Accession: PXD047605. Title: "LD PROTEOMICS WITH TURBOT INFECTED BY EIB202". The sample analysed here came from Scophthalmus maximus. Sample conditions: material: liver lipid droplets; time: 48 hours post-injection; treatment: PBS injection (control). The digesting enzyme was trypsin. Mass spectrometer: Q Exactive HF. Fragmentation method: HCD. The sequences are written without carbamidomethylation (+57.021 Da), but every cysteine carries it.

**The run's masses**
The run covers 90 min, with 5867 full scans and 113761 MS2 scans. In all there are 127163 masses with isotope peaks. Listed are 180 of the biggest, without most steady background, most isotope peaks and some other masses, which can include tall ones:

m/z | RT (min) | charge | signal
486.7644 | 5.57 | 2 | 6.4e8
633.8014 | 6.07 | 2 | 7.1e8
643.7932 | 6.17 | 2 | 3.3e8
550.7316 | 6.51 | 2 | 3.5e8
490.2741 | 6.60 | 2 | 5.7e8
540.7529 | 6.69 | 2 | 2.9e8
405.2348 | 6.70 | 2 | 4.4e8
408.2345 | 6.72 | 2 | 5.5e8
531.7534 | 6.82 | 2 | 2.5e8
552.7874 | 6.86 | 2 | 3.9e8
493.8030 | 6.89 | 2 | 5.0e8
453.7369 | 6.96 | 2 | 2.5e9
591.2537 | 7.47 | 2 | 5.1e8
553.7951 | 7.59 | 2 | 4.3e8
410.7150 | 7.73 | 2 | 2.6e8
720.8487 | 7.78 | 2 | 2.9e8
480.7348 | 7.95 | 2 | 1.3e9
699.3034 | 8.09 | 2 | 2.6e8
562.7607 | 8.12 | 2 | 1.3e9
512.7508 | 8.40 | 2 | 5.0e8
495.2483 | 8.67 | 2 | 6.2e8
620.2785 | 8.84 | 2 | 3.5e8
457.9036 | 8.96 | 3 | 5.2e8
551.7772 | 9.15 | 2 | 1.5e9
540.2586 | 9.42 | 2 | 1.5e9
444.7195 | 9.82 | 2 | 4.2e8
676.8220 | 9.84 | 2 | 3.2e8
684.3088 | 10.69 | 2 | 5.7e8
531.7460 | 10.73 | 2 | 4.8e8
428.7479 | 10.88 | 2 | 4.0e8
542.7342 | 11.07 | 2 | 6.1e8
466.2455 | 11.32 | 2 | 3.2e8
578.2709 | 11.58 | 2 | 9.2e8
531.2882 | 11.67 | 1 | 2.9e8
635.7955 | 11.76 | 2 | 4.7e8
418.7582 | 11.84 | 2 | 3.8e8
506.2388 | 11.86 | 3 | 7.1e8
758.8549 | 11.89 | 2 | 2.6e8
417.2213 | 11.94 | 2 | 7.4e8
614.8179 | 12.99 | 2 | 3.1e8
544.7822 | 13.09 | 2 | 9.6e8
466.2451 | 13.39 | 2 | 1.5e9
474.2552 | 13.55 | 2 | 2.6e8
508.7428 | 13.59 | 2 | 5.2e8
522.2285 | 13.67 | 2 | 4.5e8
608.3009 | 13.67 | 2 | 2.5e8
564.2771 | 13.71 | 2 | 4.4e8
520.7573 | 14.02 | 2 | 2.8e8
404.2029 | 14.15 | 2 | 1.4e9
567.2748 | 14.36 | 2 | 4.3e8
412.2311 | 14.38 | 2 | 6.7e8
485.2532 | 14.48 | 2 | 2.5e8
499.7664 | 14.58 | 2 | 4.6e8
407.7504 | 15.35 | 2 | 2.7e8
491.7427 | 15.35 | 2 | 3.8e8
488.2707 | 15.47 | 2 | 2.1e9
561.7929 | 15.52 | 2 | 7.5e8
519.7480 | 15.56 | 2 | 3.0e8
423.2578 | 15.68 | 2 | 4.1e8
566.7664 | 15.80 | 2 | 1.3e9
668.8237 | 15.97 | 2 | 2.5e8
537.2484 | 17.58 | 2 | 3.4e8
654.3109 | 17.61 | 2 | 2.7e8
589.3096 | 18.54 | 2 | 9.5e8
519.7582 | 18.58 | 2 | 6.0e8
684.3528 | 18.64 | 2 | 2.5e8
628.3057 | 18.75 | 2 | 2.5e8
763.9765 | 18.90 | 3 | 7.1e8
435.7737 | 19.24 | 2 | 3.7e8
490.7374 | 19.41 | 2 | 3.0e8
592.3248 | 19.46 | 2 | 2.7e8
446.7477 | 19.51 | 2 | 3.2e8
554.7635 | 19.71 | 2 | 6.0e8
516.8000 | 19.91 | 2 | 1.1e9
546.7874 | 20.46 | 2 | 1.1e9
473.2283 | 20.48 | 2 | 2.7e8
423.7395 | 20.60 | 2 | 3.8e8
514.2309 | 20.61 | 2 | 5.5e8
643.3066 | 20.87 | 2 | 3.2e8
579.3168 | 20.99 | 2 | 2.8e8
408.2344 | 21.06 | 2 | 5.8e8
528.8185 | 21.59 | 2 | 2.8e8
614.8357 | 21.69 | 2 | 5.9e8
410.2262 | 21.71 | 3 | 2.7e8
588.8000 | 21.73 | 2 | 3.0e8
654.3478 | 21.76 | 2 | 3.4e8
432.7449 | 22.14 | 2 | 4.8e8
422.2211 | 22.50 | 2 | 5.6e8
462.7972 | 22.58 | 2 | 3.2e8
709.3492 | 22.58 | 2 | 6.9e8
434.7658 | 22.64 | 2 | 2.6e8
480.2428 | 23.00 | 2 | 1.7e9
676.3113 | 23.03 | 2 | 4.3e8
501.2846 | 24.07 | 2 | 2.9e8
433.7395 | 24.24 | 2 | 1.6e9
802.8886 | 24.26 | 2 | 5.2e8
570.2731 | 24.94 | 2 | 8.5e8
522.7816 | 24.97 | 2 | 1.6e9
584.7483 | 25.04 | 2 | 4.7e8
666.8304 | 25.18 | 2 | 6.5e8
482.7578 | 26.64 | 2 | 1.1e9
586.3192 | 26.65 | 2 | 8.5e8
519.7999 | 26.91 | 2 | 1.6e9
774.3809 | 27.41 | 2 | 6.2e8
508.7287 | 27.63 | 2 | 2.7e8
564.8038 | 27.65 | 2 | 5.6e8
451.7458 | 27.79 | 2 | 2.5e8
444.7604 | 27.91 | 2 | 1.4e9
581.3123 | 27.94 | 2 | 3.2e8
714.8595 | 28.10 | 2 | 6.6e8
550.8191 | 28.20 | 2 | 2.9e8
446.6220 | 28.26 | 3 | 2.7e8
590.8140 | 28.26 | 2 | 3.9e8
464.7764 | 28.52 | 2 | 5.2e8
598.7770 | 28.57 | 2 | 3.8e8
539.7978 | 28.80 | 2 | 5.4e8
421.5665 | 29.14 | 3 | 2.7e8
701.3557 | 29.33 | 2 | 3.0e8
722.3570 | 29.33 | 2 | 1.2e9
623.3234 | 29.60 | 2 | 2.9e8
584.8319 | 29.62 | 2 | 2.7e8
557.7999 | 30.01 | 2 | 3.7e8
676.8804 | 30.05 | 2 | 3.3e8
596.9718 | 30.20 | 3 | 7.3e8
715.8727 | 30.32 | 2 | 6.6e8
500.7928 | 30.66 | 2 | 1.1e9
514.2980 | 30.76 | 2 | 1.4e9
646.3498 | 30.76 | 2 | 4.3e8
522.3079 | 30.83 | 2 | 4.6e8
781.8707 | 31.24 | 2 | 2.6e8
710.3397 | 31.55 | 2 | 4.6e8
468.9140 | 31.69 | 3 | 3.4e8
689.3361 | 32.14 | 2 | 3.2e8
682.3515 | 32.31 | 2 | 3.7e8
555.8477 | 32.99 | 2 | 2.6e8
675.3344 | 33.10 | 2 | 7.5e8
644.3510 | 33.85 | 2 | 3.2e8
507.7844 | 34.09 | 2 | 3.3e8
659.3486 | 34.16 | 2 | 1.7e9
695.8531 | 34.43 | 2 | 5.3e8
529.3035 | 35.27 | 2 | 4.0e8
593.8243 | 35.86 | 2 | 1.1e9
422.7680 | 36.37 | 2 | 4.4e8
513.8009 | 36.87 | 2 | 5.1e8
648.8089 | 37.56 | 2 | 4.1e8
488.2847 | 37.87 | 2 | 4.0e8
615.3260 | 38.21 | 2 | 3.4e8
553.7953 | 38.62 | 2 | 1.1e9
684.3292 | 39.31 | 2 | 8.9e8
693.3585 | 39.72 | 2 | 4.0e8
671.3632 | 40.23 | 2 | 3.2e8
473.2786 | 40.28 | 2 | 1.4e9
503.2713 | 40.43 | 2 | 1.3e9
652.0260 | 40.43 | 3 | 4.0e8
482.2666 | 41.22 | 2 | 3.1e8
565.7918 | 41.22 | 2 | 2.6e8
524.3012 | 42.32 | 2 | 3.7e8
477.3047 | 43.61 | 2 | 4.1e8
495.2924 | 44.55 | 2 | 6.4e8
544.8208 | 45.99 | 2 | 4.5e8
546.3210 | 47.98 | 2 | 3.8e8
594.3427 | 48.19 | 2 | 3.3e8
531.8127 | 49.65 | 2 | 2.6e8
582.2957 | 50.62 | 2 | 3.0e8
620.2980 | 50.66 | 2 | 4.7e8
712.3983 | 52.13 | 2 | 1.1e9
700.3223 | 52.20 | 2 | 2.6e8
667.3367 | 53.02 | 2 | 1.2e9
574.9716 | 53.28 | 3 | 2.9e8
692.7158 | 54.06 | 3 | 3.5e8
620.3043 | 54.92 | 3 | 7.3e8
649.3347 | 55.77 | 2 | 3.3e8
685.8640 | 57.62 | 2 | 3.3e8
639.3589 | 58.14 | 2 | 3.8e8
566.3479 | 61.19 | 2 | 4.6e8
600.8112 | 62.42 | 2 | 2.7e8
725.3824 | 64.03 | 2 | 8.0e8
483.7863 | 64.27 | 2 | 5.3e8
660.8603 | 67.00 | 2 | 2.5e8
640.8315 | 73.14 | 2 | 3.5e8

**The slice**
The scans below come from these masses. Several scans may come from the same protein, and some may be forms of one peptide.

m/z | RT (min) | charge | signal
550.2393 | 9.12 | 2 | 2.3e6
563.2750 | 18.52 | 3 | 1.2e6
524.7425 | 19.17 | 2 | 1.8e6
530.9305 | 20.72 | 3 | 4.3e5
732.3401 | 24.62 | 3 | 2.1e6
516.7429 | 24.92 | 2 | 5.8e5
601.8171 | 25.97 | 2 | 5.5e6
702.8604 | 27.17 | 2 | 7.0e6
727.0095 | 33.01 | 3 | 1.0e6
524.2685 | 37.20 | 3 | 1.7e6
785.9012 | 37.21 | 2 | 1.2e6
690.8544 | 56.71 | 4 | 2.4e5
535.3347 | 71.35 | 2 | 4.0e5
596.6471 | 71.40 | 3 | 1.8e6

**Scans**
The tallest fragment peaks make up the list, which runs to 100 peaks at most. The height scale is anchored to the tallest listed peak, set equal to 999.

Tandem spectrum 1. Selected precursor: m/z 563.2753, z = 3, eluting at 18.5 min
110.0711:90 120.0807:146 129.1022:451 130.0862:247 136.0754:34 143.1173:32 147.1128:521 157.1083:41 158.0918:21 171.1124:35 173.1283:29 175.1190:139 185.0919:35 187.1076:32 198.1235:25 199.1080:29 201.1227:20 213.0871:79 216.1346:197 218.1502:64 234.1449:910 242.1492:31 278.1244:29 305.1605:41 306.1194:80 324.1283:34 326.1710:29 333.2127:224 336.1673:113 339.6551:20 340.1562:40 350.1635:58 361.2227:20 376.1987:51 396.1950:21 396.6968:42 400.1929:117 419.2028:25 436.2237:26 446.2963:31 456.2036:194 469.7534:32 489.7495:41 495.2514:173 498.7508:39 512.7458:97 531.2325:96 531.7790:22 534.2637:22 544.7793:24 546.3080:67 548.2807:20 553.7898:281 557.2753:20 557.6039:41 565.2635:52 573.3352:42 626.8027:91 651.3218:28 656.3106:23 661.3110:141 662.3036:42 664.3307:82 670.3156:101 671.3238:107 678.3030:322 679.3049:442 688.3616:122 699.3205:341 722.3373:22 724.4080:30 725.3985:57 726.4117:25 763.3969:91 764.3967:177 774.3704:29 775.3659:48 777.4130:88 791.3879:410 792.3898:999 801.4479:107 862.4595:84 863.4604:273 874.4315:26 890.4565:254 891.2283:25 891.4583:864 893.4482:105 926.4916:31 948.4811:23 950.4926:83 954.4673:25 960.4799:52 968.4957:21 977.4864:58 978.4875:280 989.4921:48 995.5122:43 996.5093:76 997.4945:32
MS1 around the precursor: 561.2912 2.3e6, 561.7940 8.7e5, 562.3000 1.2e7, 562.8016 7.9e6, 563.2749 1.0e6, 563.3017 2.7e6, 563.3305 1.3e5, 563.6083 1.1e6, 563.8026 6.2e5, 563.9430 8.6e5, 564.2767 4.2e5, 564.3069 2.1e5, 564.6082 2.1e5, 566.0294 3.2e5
Marked peaks:
ion	m/z
y1 +K	147.1128
y2 +A	218.1502
y4 +SM	436.2237
y5 +E	565.2635
y6 +V	664.3307
y7 +L	777.4130
y9 +PD	989.4921
y9++	495.2514
y11+++ +EH	419.2028
b5	699.3205
b5++	350.1635
b7++ +PD	456.2036
b8++ +L	512.7458
b10++ +VE	626.8027
b11++ +S	670.3156
y1-H2O	129.1022
y1-NH3	130.0862
y2-NH3	201.1227
y8-H2O	874.4315
b11-H2O++	661.3110
a5	671.3238
p-H2O+++	557.2753
p-NH3+++	557.6039
int(PDL)	326.1710
imm(H)	110.0711
imm(F)	120.0807
Putative IDs:
1. FREEHPDLVESMAK (confidence 99%)
From: Ataxin-7-like protein 3 (ATXN7L3, A0A2U9CTD7)
Likely co-fragmented peptide: RQDMFIVSK (2+, m/z 562.30): y2 234.1449, y3 333.2127, b3 400.1929, y4 446.2963, b4 531.2325, b5 678.3030, y6 724.4080, b6 791.3879, b7 890.4565, b8 977.4864

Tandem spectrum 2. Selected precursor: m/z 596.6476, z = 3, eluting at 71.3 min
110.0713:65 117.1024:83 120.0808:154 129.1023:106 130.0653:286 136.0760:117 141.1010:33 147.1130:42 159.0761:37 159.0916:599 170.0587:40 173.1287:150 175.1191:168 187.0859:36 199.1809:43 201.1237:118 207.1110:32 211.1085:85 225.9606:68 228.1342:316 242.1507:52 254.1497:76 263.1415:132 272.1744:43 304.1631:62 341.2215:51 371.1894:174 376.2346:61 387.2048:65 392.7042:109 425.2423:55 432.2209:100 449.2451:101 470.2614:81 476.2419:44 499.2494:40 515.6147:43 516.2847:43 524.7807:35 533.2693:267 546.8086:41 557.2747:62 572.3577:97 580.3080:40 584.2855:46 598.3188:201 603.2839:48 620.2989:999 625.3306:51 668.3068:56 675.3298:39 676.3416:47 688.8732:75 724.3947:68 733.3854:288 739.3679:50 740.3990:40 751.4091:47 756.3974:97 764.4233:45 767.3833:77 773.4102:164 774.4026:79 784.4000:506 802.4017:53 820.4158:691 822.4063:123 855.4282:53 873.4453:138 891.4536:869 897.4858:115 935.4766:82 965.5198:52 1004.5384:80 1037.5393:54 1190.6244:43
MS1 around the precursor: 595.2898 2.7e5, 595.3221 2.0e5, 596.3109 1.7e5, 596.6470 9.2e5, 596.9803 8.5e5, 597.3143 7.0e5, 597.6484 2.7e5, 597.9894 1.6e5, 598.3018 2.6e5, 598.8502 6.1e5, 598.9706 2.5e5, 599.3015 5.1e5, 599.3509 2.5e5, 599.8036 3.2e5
Marked peaks:
ion	m/z
y1 +R	175.1191
y2 +E	304.1631
y3 +Q	432.2209
y4 +T	533.2693
y5 +S	620.2989
y6 +L	733.3854
y7 +S	820.4158
y8 +A	891.4536
y9 +L	1004.5384
y10 +W	1190.6244
b2 +VQ	228.1342
b3 +L	341.2215
b4 +E	470.2614
b5 +Q	598.3188
b6 +W	784.4000
b7 +L	897.4858
y7-H2O	802.4017
y8-H2O	873.4453
b2-NH3	211.1085
b5-H2O	580.3080
b9-H2O	1037.5393
int(AS)	159.0761
int(SL-CO)	173.1287
int(SL)	201.1237
int(QL)	242.1507
int(QLEQ)	499.2494
int(LEQW)	557.2747
imm(W)	159.0916
Putative IDs:
1. VQLEQWLASLSTQER (confidence 99%)
From: Ataxin-7-like protein 3 (ATXN7L3, A0A2U9CTD7)

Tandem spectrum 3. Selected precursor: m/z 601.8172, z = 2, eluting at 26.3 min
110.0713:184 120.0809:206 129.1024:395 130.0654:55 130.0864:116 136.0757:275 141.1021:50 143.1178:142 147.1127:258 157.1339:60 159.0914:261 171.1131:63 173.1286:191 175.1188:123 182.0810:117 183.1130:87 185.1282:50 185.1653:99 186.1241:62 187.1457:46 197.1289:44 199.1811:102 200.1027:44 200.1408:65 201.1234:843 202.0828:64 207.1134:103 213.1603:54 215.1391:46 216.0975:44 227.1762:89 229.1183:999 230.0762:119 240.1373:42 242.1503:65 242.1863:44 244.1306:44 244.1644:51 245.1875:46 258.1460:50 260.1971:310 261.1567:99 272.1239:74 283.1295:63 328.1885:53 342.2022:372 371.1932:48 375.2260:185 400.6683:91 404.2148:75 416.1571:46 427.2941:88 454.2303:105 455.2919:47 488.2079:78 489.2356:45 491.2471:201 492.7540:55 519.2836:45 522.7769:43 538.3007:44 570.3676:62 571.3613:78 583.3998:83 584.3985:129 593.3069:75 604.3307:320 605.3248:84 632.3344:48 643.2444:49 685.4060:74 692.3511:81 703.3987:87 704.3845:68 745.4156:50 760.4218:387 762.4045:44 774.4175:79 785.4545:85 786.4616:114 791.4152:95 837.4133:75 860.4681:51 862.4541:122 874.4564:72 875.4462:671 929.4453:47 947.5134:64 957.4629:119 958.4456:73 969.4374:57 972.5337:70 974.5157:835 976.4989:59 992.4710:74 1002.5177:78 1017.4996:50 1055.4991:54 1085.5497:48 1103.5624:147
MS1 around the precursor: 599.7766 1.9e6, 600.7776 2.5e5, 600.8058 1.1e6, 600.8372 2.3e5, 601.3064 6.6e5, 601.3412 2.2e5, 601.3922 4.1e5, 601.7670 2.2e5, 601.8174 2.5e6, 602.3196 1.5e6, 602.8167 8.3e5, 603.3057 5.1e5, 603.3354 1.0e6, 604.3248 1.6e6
Marked peaks:
ion	m/z
y1 +K	147.1127
y4 +AGE	404.2148
y5 +S	491.2471
y6 +L	604.3307
y7 +V	703.3987
y8 +G	760.4218
y9 +D	875.4462
y10 +V	974.5157
y11 +E	1103.5624
b2 +VE	229.1183
b3 +V	328.1885
y1-H2O	129.1024
y1-NH3	130.0864
y2-H2O	258.1460
y11-H2O	1085.5497
a2	201.1234
p-NH3++	593.3069
int(VL-CO)	185.1653
int(VL)	213.1603
int(SAG)	216.0975
int(VDG)	272.1239
int(VDGV)	371.1932
Putative IDs:
1. VEVDGVLSAGEK (confidence 99%)
From: RRM domain-containing protein (F2P81_003065, A0A6A4TBS2)

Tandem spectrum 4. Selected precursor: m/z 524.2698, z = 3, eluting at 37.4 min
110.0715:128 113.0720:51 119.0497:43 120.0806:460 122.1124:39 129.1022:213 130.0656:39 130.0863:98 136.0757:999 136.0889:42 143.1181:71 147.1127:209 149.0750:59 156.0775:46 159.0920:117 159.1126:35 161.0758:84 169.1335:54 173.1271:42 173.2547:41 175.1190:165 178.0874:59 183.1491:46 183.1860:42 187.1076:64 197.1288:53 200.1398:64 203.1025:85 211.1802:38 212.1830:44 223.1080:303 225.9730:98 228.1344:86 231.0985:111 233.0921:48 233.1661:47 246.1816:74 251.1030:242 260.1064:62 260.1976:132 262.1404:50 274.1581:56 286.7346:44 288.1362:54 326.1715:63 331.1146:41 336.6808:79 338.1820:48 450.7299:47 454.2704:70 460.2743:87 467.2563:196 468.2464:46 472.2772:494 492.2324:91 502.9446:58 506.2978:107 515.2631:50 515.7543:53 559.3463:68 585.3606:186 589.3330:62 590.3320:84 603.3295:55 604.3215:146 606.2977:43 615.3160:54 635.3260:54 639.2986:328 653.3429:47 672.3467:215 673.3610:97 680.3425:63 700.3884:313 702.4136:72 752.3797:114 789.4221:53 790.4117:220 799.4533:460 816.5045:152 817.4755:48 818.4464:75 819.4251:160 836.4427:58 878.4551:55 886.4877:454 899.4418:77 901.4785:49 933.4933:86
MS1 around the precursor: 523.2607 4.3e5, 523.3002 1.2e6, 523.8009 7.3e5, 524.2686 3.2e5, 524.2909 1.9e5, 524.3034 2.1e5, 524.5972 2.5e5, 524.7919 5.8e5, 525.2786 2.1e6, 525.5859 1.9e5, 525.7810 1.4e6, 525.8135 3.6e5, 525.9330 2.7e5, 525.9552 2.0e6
Marked peaks:
ion	m/z
y1 +K	147.1127
y3++ +EE	203.1025
y4 +S	492.2324
y5 +F	639.2986
y6 +I	752.3797
y7 +F	899.4418
b4	454.2704
b6 +AM[Oxidation]	672.3467
b6++	336.6808
b7 +F	819.4251
y1-H2O	129.1022
y1-NH3	130.0863
y2-NH3++	130.0656
b3-H2O++	175.1190
imm(F)	120.0806
Putative IDs:
1. RPISAM[Oxidation]FIFSEEK (confidence 99%)
From: Ataxin-7-like protein 3 (ATXN7L3, A0A2U9CTD7)

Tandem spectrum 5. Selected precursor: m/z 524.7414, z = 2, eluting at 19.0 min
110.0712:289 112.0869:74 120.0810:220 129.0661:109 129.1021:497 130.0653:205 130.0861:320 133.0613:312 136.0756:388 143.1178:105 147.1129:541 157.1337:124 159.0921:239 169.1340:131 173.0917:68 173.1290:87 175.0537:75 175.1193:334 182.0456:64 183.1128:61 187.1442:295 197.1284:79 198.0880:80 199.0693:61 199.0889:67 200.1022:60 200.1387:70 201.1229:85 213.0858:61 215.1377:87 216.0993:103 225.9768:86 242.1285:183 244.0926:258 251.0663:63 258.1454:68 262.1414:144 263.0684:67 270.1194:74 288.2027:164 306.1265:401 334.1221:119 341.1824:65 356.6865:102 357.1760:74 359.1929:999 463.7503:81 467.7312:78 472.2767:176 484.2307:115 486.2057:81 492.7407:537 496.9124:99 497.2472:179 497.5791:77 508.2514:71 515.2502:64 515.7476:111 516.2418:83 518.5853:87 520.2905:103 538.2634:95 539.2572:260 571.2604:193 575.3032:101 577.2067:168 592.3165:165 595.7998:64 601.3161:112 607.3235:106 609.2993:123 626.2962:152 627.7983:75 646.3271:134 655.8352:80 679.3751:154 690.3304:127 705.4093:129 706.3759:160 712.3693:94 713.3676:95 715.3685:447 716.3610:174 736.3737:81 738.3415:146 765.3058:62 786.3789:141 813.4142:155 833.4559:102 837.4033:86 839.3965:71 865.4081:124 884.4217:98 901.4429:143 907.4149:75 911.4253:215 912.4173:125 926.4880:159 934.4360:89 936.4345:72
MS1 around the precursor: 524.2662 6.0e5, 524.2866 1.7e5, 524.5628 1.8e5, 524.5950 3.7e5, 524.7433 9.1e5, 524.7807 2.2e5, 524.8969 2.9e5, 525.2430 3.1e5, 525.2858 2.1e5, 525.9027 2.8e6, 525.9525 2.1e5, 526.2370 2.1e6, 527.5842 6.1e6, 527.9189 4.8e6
Marked peaks:
ion	m/z
y1 +K	147.1129
y2 +D	262.1414
y3 +P	359.1929
y4 +L	472.2767
y5 +E	601.3161
y6 +N	715.3685
y7 +W	901.4429
b2 +M[Oxidation]W	334.1221
b4 +NE	577.2067
y1-H2O	129.1021
y1-NH3	130.0861
y3-H2O	341.1824
y7-NH3	884.4217
b5-CH4SO	626.2962
a2	306.1265
p-CH4SO++	492.7407
int(NEL)	357.1760
imm(W)	159.0921
Putative IDs:
1. M[Oxidation]WNELPDK (confidence 99%)
From: Ataxin-7-like protein 3 (ATXN7L3, A0A2U9CTD7)

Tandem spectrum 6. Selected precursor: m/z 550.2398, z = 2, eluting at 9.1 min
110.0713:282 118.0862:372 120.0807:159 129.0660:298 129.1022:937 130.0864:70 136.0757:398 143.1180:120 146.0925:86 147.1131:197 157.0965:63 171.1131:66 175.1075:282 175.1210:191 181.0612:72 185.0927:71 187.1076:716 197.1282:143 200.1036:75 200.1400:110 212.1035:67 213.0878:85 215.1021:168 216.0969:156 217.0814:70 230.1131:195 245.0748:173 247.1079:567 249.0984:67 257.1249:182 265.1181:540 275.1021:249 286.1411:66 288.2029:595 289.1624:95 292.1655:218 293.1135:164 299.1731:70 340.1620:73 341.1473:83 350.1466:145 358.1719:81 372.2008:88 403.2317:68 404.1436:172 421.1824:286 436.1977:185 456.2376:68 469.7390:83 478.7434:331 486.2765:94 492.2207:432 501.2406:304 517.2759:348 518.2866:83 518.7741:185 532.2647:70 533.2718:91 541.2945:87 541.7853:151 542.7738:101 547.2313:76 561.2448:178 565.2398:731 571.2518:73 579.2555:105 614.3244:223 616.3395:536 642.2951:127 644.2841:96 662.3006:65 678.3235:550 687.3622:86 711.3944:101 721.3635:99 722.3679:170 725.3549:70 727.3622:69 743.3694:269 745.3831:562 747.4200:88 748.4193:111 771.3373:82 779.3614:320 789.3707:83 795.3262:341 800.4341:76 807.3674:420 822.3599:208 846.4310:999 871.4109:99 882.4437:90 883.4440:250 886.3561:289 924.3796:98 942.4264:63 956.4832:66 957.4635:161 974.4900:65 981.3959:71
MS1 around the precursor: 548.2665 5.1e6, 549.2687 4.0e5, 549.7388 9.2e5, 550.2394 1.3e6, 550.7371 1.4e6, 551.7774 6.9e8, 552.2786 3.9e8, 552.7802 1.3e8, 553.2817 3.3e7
Marked peaks:
ion	m/z
y1 +R	175.1210
y2 +N	289.1624
y3 +M[Oxidation]	436.1977
y4 +E	565.2398
y5 +I	678.3235
y6 +E	807.3674
b2 +EY	293.1135
y3-CH4SO	372.2008
y4-CH4SO	501.2406
y4-H2O	547.2313
y5-CH4SO	614.3244
y6-CH4SO	743.3694
b2-H2O	275.1021
b3-H2O	404.1436
a2	265.1181
imm(Y)	136.0757
Putative IDs:
1. EYEIEM[Oxidation]NR (confidence 95%)
From: Ataxin-7-like protein 3 (ATXN7L3, A0A2U9CTD7)
Likely co-fragmented peptide: DVDEAYM[Oxidation]NK (2+, m/z 550.73): y1 147.1131, b2 215.1021, y4 571.2518, y5 642.2951, y6 771.3373, y7 886.3561

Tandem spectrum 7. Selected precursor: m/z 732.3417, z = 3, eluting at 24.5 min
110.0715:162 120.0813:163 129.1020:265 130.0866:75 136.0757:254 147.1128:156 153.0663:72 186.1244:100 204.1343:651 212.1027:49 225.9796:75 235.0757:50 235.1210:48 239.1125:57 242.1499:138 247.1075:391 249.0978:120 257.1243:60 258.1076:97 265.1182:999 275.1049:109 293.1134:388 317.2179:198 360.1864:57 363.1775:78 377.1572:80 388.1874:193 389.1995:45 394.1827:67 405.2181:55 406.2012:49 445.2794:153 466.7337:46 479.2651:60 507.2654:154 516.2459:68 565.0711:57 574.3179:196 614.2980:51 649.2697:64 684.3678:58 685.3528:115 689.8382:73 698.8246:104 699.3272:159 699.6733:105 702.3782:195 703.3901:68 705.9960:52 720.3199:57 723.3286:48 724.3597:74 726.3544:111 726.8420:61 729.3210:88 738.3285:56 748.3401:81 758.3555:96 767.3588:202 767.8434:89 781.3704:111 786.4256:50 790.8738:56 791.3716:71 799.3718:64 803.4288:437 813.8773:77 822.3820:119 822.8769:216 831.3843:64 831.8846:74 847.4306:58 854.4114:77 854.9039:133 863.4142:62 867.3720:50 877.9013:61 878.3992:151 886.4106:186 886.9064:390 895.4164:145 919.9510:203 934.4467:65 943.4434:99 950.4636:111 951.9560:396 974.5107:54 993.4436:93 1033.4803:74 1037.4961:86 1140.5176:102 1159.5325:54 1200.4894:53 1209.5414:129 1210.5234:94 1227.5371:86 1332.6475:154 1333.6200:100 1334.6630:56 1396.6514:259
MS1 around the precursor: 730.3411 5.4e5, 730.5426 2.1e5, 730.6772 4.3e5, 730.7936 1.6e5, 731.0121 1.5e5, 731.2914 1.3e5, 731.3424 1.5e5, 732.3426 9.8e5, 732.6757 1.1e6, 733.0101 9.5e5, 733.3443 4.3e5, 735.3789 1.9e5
Marked peaks:
ion	m/z
y1 +K	147.1128
y2 +G	204.1343
y3 +I	317.2179
y4 +Q	445.2794
y5 +E	574.3179
y6 +Q	702.3782
y7 +T	803.4288
y8 +M[Oxidation]	950.4636
y9 +S	1037.4961
y12 +PDF	1396.6514
y12++	698.8246
y13++ +H	767.3588
y14++ +Q	831.3843
y15++ +Q	895.4164
y16++ +L	951.9560
y17++ +Y	1033.4803
b2 +EY	293.1134
b3 +L	406.2012
b6 +QQH	799.3718
y1-H2O	129.1020
y1-NH3	130.0866
y2-H2O	186.1244
y6-H2O	684.3678
y6-NH3	685.3528
y8-H2O++	466.7337
y12-CH4SO	1332.6475
y13-H2O++	758.3555
y14-H2O++	822.3820
y14-NH3++	822.8769
y15-CH4SO++	863.4142
y15-H2O++	886.4106
y15-NH3++	886.9064
y16-CH4SO++	919.9510
y16-NH3++	943.4434
b2-H2O	275.1049
b3-H2O	388.1874
b4-H2O	516.2459
b6-H2O	781.3704
b8-H2O	993.4436
b9-H2O	1140.5176
b10-H2O	1227.5371
b12-H2O++	738.3285
b14-NH3++	867.3720
a2	265.1182
int(SM[Oxidation])	235.0757
int(HP)	235.1210
int(LQ)	242.1499
int(QQ)	257.1243
int(QE)	258.1076
int(QHP)	363.1775
int(QQH)	394.1827
int(LQQH)	507.2654
imm(H)	110.0715
imm(F)	120.0813
imm(Y)	136.0757
y12++ iso1	699.3272
y14++ iso1	831.8846
Putative IDs:
1. EYLQQHPDFSM[Oxidation]TQEQIGK (confidence 99%)
From: Ataxin-7-like protein 3 (ATXN7L3, A0A2U9CTD7)

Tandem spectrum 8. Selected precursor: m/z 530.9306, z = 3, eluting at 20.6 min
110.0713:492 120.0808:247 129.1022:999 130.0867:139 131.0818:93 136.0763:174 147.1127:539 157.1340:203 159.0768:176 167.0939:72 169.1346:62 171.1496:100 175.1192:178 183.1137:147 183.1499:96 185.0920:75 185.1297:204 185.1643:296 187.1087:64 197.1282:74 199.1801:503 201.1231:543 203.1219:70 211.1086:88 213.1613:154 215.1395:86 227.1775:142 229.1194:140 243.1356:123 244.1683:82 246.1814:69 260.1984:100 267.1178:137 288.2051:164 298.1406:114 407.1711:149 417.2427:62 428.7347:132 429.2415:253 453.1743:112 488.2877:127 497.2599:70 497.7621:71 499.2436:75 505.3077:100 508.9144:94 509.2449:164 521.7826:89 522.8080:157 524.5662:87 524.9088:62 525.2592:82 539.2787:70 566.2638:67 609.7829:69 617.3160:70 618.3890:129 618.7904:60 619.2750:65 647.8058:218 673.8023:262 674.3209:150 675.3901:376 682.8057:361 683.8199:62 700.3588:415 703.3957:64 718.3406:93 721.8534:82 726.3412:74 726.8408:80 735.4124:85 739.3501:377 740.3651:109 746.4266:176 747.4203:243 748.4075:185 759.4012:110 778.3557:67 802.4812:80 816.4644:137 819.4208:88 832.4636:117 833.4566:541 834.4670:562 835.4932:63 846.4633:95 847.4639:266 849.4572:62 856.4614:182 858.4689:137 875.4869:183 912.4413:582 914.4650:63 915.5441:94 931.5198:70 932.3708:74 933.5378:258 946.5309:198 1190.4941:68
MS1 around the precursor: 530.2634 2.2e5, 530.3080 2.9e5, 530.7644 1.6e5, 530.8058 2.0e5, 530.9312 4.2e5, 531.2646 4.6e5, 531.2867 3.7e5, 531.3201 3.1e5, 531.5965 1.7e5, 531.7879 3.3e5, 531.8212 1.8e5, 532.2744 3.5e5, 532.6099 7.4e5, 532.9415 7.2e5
Marked peaks:
ion	m/z
y1 +R	175.1192
y2 +L	288.2051
y3 +E	417.2427
y4 +A	488.2877
y6 +PD	700.3588
y8 +PD	912.4413
y9++ +H	525.2592
y12++ +EEG	682.8057
y13++ +L	739.3501
b2 +LL	227.1775
y11-NH3++	609.7829
y12-H2O++	673.8023
a2	199.1801
int(GHPD)	407.1711
int(EEGH)	453.1743
imm(H)	110.0713
Putative IDs:
1. LLEEGHPDPDAELR (confidence 99%)
From: a variant or close relative of RRM domain-containing protein (F2P81_003065, A0A6A4TBS2)

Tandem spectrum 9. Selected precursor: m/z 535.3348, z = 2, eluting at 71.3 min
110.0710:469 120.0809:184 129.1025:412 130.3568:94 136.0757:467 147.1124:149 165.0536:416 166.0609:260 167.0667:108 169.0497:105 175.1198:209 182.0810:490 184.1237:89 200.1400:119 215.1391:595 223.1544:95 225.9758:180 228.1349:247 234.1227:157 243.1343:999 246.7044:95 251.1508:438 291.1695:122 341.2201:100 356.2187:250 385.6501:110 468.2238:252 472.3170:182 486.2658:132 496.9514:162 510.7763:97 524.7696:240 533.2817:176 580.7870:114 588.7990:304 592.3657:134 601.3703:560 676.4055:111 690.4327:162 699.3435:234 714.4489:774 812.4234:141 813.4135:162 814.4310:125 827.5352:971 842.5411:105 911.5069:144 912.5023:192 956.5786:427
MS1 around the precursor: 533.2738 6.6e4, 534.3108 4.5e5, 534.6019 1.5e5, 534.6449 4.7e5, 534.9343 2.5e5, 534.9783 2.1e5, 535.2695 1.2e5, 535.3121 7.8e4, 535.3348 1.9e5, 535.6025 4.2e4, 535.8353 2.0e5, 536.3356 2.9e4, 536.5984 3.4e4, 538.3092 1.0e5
Marked peaks:
ion	m/z
y1 +R	175.1198
y5	601.3703
y6 +L	714.4489
y7 +I	827.5352
y8 +E	956.5786
b2 +IE	243.1343
b3 +I	356.2187
a2	215.1391
Putative IDs:
1. IEILEAILR (confidence 95%)
From: RING-type E3 ubiquitin transferase (F2P81_008894, A0A6A4T2Z4)

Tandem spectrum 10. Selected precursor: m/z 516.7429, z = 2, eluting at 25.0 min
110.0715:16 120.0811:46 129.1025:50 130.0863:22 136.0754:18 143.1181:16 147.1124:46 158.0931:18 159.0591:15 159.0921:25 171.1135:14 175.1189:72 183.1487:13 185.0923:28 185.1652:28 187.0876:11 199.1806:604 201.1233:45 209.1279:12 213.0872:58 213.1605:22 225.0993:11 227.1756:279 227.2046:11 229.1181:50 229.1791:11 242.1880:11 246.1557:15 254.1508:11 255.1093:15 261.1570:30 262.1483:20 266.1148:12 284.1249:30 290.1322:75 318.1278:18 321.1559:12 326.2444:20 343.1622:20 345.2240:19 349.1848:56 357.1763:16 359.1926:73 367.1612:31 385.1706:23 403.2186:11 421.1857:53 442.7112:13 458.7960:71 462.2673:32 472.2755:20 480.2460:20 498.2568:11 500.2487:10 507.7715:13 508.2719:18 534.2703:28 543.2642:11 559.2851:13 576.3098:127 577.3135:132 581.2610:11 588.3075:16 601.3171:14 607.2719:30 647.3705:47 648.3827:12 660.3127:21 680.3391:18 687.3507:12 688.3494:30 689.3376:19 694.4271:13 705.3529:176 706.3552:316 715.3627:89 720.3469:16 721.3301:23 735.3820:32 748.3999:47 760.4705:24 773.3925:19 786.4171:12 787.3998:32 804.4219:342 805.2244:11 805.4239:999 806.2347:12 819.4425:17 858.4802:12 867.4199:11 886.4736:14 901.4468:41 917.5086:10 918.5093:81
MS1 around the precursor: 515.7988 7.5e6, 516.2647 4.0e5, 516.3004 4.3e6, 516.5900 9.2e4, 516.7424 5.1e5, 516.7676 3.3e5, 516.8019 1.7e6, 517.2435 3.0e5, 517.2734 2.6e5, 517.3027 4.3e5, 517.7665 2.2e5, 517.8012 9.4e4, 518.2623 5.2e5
Compared with scan 5, this peptide measures about 16.00 Da lighter. The peaks in common include scan 5's y1, y3, y4, y5, y6 and y7. Shifted by that mass: that scan's b2 to 318.1278.
Marked peaks:
ion	m/z
y1 +K	147.1124
y3 +PD	359.1926
y4 +L	472.2755
y5 +E	601.3171
y6 +N	715.3627
y7 +W	901.4468
b2 +MW	318.1278
y1-H2O	129.1025
y1-NH3	130.0863
y6-H2O++	349.1848
y7-NH3++	442.7112
a2	290.1322
imm(W)	159.0921
Putative IDs:
1. MWNELPDK (confidence 90%)
From: Ataxin-7-like protein 3 (ATXN7L3, A0A2U9CTD7)
Likely co-fragmented peptide: LIVENLSSR (2+, m/z 515.80): y1 175.1189, b2 227.1756, b3 326.2444, y4 462.2673, y5 576.3098, y6 705.3529, y7 804.4219, y8 917.5086

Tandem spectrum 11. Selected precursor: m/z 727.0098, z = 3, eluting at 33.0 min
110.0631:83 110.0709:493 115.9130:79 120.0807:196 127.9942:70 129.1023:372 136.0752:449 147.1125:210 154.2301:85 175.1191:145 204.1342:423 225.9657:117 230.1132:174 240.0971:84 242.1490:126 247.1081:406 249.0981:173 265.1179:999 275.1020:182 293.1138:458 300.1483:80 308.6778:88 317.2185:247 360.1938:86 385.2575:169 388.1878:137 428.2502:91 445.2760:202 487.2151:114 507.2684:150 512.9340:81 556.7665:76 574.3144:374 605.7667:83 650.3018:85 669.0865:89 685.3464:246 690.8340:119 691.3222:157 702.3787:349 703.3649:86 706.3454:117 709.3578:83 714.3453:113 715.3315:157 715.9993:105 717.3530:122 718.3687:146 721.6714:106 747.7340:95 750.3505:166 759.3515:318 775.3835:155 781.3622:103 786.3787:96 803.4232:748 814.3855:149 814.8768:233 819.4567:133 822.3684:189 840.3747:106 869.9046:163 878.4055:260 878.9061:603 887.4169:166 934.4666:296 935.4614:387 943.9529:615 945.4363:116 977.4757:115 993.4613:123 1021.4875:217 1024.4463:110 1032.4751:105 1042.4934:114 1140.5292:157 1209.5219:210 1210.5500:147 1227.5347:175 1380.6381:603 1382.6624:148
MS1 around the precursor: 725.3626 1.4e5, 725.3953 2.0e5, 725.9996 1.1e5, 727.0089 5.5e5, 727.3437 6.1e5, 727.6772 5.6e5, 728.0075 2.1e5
Compared with scan 7, this peptide measures about 16.00 Da lighter. The peaks in common include that scan's b2, y1, y2, y3, y4, y5, y6 and y7. Shifted by that mass, divided by the ion's charge: that scan's y8 to 934.4666, y9 to 1021.4875, y12 to 1380.6381, y12++ to 690.8340, y13++ to 759.3515.
Marked peaks:
ion	m/z
y1 +K	147.1125
y2 +G	204.1342
y3 +I	317.2185
y4 +Q	445.2760
y5 +E	574.3144
y6 +Q	702.3787
y7 +T	803.4232
y8 +M	934.4666
y9 +S	1021.4875
y12 +PDF	1380.6381
y12++	690.8340
y13++ +H	759.3515
y15++ +QQ	887.4169
y16++ +L	943.9529
b2 +EY	293.1138
y1-H2O	129.1023
y4-NH3	428.2502
y6-NH3	685.3464
y13-H2O++	750.3505
y14-H2O++	814.3855
y14-NH3++	814.8768
y15-NH3++	878.9061
b2-H2O	275.1020
b3-H2O	388.1878
b6-H2O	781.3622
b7-H2O	878.4055
b10-H2O	1227.5347
a2	265.1179
int(TQ)	230.1132
int(LQ)	242.1490
int(TQEQ)	487.2151
int(LQQH)	507.2684
imm(H)	110.0709
imm(F)	120.0807
imm(Y)	136.0752
Putative IDs:
1. EYLQQHPDFSMTQEQIGK (confidence 99%)
From: Ataxin-7-like protein 3 (ATXN7L3, A0A2U9CTD7)

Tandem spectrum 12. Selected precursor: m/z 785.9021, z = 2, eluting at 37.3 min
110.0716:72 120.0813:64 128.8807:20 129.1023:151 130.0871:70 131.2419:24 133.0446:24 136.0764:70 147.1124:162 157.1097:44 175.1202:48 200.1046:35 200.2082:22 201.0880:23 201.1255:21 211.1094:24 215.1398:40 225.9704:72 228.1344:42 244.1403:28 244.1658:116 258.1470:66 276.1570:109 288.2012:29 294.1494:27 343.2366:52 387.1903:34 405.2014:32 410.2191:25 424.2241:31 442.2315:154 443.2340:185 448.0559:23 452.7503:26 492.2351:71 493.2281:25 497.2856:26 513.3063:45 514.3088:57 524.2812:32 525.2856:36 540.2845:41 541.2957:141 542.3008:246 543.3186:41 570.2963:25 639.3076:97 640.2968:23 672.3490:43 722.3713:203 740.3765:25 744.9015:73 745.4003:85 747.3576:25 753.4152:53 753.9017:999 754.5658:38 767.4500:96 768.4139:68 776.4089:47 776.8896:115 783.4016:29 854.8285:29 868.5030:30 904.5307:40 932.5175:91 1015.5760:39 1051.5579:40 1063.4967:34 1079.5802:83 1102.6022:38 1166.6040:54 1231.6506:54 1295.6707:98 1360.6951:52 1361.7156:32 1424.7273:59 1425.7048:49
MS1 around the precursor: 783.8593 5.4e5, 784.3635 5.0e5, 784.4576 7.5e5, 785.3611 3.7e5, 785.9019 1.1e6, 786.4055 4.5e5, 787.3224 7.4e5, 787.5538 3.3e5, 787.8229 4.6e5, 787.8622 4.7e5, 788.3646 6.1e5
The same neutral mass as scan 4, at another charge and at about the same time. The peaks in common include that scan's b6, y1, y4 and y5.
Marked peaks:
ion	m/z
y1 +K	147.1124
y2 +E	276.1570
y3 +E	405.2014
y4 +S	492.2351
y5 +F	639.3076
b6	672.3490
b7++ +F	410.2191
b8 +I	932.5175
b9 +F	1079.5802
b9++	540.2845
b10 +S	1166.6040
b11 +E	1295.6707
b12 +E	1424.7273
y1-H2O	129.1023
y1-NH3	130.0871
y2-H2O	258.1470
y3-H2O	387.1903
b9-CH4SO	1015.5760
b11-CH4SO	1231.6506
b12-CH4SO	1360.6951
p-H2O++	776.8896
imm(F)	120.0813
Putative IDs:
1. RPISAM[Oxidation]FIFSEEK (confidence 99%)
From: Ataxin-7-like protein 3 (ATXN7L3, A0A2U9CTD7)

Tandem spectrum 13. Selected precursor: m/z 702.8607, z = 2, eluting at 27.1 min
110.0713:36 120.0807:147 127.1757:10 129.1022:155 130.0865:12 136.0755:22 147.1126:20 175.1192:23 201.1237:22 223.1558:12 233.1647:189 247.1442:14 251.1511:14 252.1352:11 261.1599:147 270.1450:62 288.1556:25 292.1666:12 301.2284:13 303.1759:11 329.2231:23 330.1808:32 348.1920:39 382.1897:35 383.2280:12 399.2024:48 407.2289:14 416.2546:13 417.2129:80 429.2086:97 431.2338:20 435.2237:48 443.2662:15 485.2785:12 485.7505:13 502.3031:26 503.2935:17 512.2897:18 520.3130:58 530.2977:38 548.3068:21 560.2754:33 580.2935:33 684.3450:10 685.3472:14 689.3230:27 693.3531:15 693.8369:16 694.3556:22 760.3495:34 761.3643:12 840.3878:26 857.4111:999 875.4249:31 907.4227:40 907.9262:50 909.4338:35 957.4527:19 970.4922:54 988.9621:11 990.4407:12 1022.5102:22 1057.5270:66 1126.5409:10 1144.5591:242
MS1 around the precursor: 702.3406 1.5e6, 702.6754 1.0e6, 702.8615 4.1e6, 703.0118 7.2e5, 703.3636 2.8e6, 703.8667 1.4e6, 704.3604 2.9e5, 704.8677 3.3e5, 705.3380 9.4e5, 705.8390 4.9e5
Marked peaks:
ion	m/z
y1 +R	175.1192
y2 +Q	303.1759
y3 +Q	431.2338
y4 +E	560.2754
y5 +E	689.3230
y6 +A	760.3495
y7 +P	857.4111
y7++	429.2086
y8 +L	970.4922
y8++	485.7505
y9 +S	1057.5270
y10 +S	1144.5591
b2 +FL	261.1599
b3 +S	348.1920
b4 +S	435.2237
b5 +L	548.3068
y7-NH3	840.3878
y10-H2O	1126.5409
b3-H2O	330.1808
b4-H2O	417.2129
b5-H2O	530.2977
a2	233.1647
a4	407.2289
a5	520.3130
int(LS)	201.1237
int(LSS-H2O)	270.1450
int(LSS)	288.1556
imm(F)	120.0807
Putative IDs:
1. FLSSLPAEEQQR (confidence 99%)
From: Ataxin-7-like protein 3 (ATXN7L3, A0A2U9CTD7)

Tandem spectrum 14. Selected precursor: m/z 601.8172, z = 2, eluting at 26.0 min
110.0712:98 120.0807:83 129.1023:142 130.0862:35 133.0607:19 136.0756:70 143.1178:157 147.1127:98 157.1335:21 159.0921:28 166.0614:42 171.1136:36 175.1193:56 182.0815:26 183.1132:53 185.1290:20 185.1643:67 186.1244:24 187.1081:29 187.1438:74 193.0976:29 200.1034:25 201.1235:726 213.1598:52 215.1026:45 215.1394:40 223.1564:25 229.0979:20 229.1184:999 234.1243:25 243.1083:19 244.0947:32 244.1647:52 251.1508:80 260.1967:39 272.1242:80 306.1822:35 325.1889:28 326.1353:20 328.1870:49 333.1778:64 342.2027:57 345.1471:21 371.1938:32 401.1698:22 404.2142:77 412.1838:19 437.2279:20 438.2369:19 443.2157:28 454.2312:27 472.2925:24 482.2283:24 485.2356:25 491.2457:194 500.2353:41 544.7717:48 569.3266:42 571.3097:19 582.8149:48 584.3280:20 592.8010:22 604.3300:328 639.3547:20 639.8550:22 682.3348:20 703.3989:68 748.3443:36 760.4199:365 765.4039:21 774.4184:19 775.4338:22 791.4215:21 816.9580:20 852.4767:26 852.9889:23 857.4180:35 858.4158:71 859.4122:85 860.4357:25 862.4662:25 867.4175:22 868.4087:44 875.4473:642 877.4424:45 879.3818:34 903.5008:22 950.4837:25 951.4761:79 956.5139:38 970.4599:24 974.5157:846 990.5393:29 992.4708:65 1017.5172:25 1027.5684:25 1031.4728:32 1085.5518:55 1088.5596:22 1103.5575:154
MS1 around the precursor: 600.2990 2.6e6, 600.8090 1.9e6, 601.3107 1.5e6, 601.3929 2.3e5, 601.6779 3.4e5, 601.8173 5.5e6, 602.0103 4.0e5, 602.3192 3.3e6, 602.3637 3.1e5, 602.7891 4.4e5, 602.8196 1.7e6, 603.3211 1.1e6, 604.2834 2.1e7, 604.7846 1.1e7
The same precursor as scan 3 and at about the same time. The peaks in common include that scan's y4, y5, y6, y7, y8, y9, y10 and y11.
Marked peaks:
ion	m/z
y1 +K	147.1127
y3 +GE	333.1778
y4 +A	404.2142
y5 +S	491.2457
y6 +L	604.3300
y7 +V	703.3989
y8 +G	760.4199
y9 +D	875.4473
y10 +V	974.5157
y11 +E	1103.5575
b2 +VE	229.1184
b3 +V	328.1870
b4 +D	443.2157
b5 +G	500.2353
y1-H2O	129.1023
y1-NH3	130.0862
y9-NH3	858.4158
y10-H2O	956.5139
y11-H2O	1085.5518
b5-H2O	482.2283
a2	201.1235
int(VL-CO)	185.1643
int(VD-CO)	187.1081
int(VL)	213.1598
int(VD)	215.1026
int(VDG)	272.1242
int(VDGV)	371.1938
int(EVDG)	401.1698
Putative IDs:
1. VEVDGVLSAGEK (confidence 99%)
From: RRM domain-containing protein (F2P81_003065, A0A6A4TBS2)

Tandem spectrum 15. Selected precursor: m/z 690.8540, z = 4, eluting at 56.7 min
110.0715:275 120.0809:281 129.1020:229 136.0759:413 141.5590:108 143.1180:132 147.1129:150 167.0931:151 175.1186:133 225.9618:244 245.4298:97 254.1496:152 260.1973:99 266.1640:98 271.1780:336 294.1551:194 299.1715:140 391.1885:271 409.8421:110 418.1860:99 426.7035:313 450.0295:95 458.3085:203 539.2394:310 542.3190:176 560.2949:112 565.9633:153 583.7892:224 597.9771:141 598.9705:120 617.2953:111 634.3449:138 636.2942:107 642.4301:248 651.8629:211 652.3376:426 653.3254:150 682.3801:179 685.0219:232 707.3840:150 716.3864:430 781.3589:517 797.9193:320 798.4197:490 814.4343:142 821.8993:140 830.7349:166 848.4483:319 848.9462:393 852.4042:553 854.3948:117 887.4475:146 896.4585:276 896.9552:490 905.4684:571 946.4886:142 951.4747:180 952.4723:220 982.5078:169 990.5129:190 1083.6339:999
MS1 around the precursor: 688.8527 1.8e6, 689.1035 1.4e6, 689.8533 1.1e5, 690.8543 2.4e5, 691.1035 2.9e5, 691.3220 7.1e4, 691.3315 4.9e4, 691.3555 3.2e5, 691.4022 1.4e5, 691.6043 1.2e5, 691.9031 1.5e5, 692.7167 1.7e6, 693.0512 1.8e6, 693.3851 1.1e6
Marked peaks: nothing assigned
Putative IDs: not identified

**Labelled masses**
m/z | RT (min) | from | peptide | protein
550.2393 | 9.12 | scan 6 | EYEIEM[Oxidation]NR | ATXN7L3
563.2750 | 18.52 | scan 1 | FREEHPDLVESMAK | ATXN7L3
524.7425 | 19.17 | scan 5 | M[Oxidation]WNELPDK | ATXN7L3
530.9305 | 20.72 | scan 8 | LLEEGHPDPDAELR | a variant or close relative of RRM domain-containing protein (A0A6A4TBS2)
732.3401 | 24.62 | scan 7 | EYLQQHPDFSM[Oxidation]TQEQIGK | ATXN7L3
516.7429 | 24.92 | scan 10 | MWNELPDK | ATXN7L3
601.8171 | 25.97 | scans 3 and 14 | VEVDGVLSAGEK | RRM domain-containing protein (A0A6A4TBS2)
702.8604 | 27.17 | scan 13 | FLSSLPAEEQQR | ATXN7L3
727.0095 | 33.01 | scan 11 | EYLQQHPDFSMTQEQIGK | ATXN7L3
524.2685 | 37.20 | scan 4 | RPISAM[Oxidation]FIFSEEK | ATXN7L3
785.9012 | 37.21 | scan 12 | RPISAM[Oxidation]FIFSEEK | ATXN7L3
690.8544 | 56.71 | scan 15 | unknown | -
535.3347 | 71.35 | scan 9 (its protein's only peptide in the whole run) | IEILEAILR | RING-type E3 ubiquitin transferase (A0A6A4T2Z4) (rests on one peptide)
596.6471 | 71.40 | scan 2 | VQLEQWLASLSTQER | ATXN7L3

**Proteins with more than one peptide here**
- Scans 1, 2, 4, 5, 6, 7, 10, 11, 12 and 13: 7 peptides of Ataxin-7-like protein 3 (ATXN7L3, A0A2U9CTD7). These scans cover residues 170-183, 255-272, 346-365, 401-413, 436-443 and 618-632 of its 1088 residues.
- Scans 3, 8 and 14: 2 peptides of RRM domain-containing protein (F2P81_003065, A0A6A4TBS2) or of its close relatives.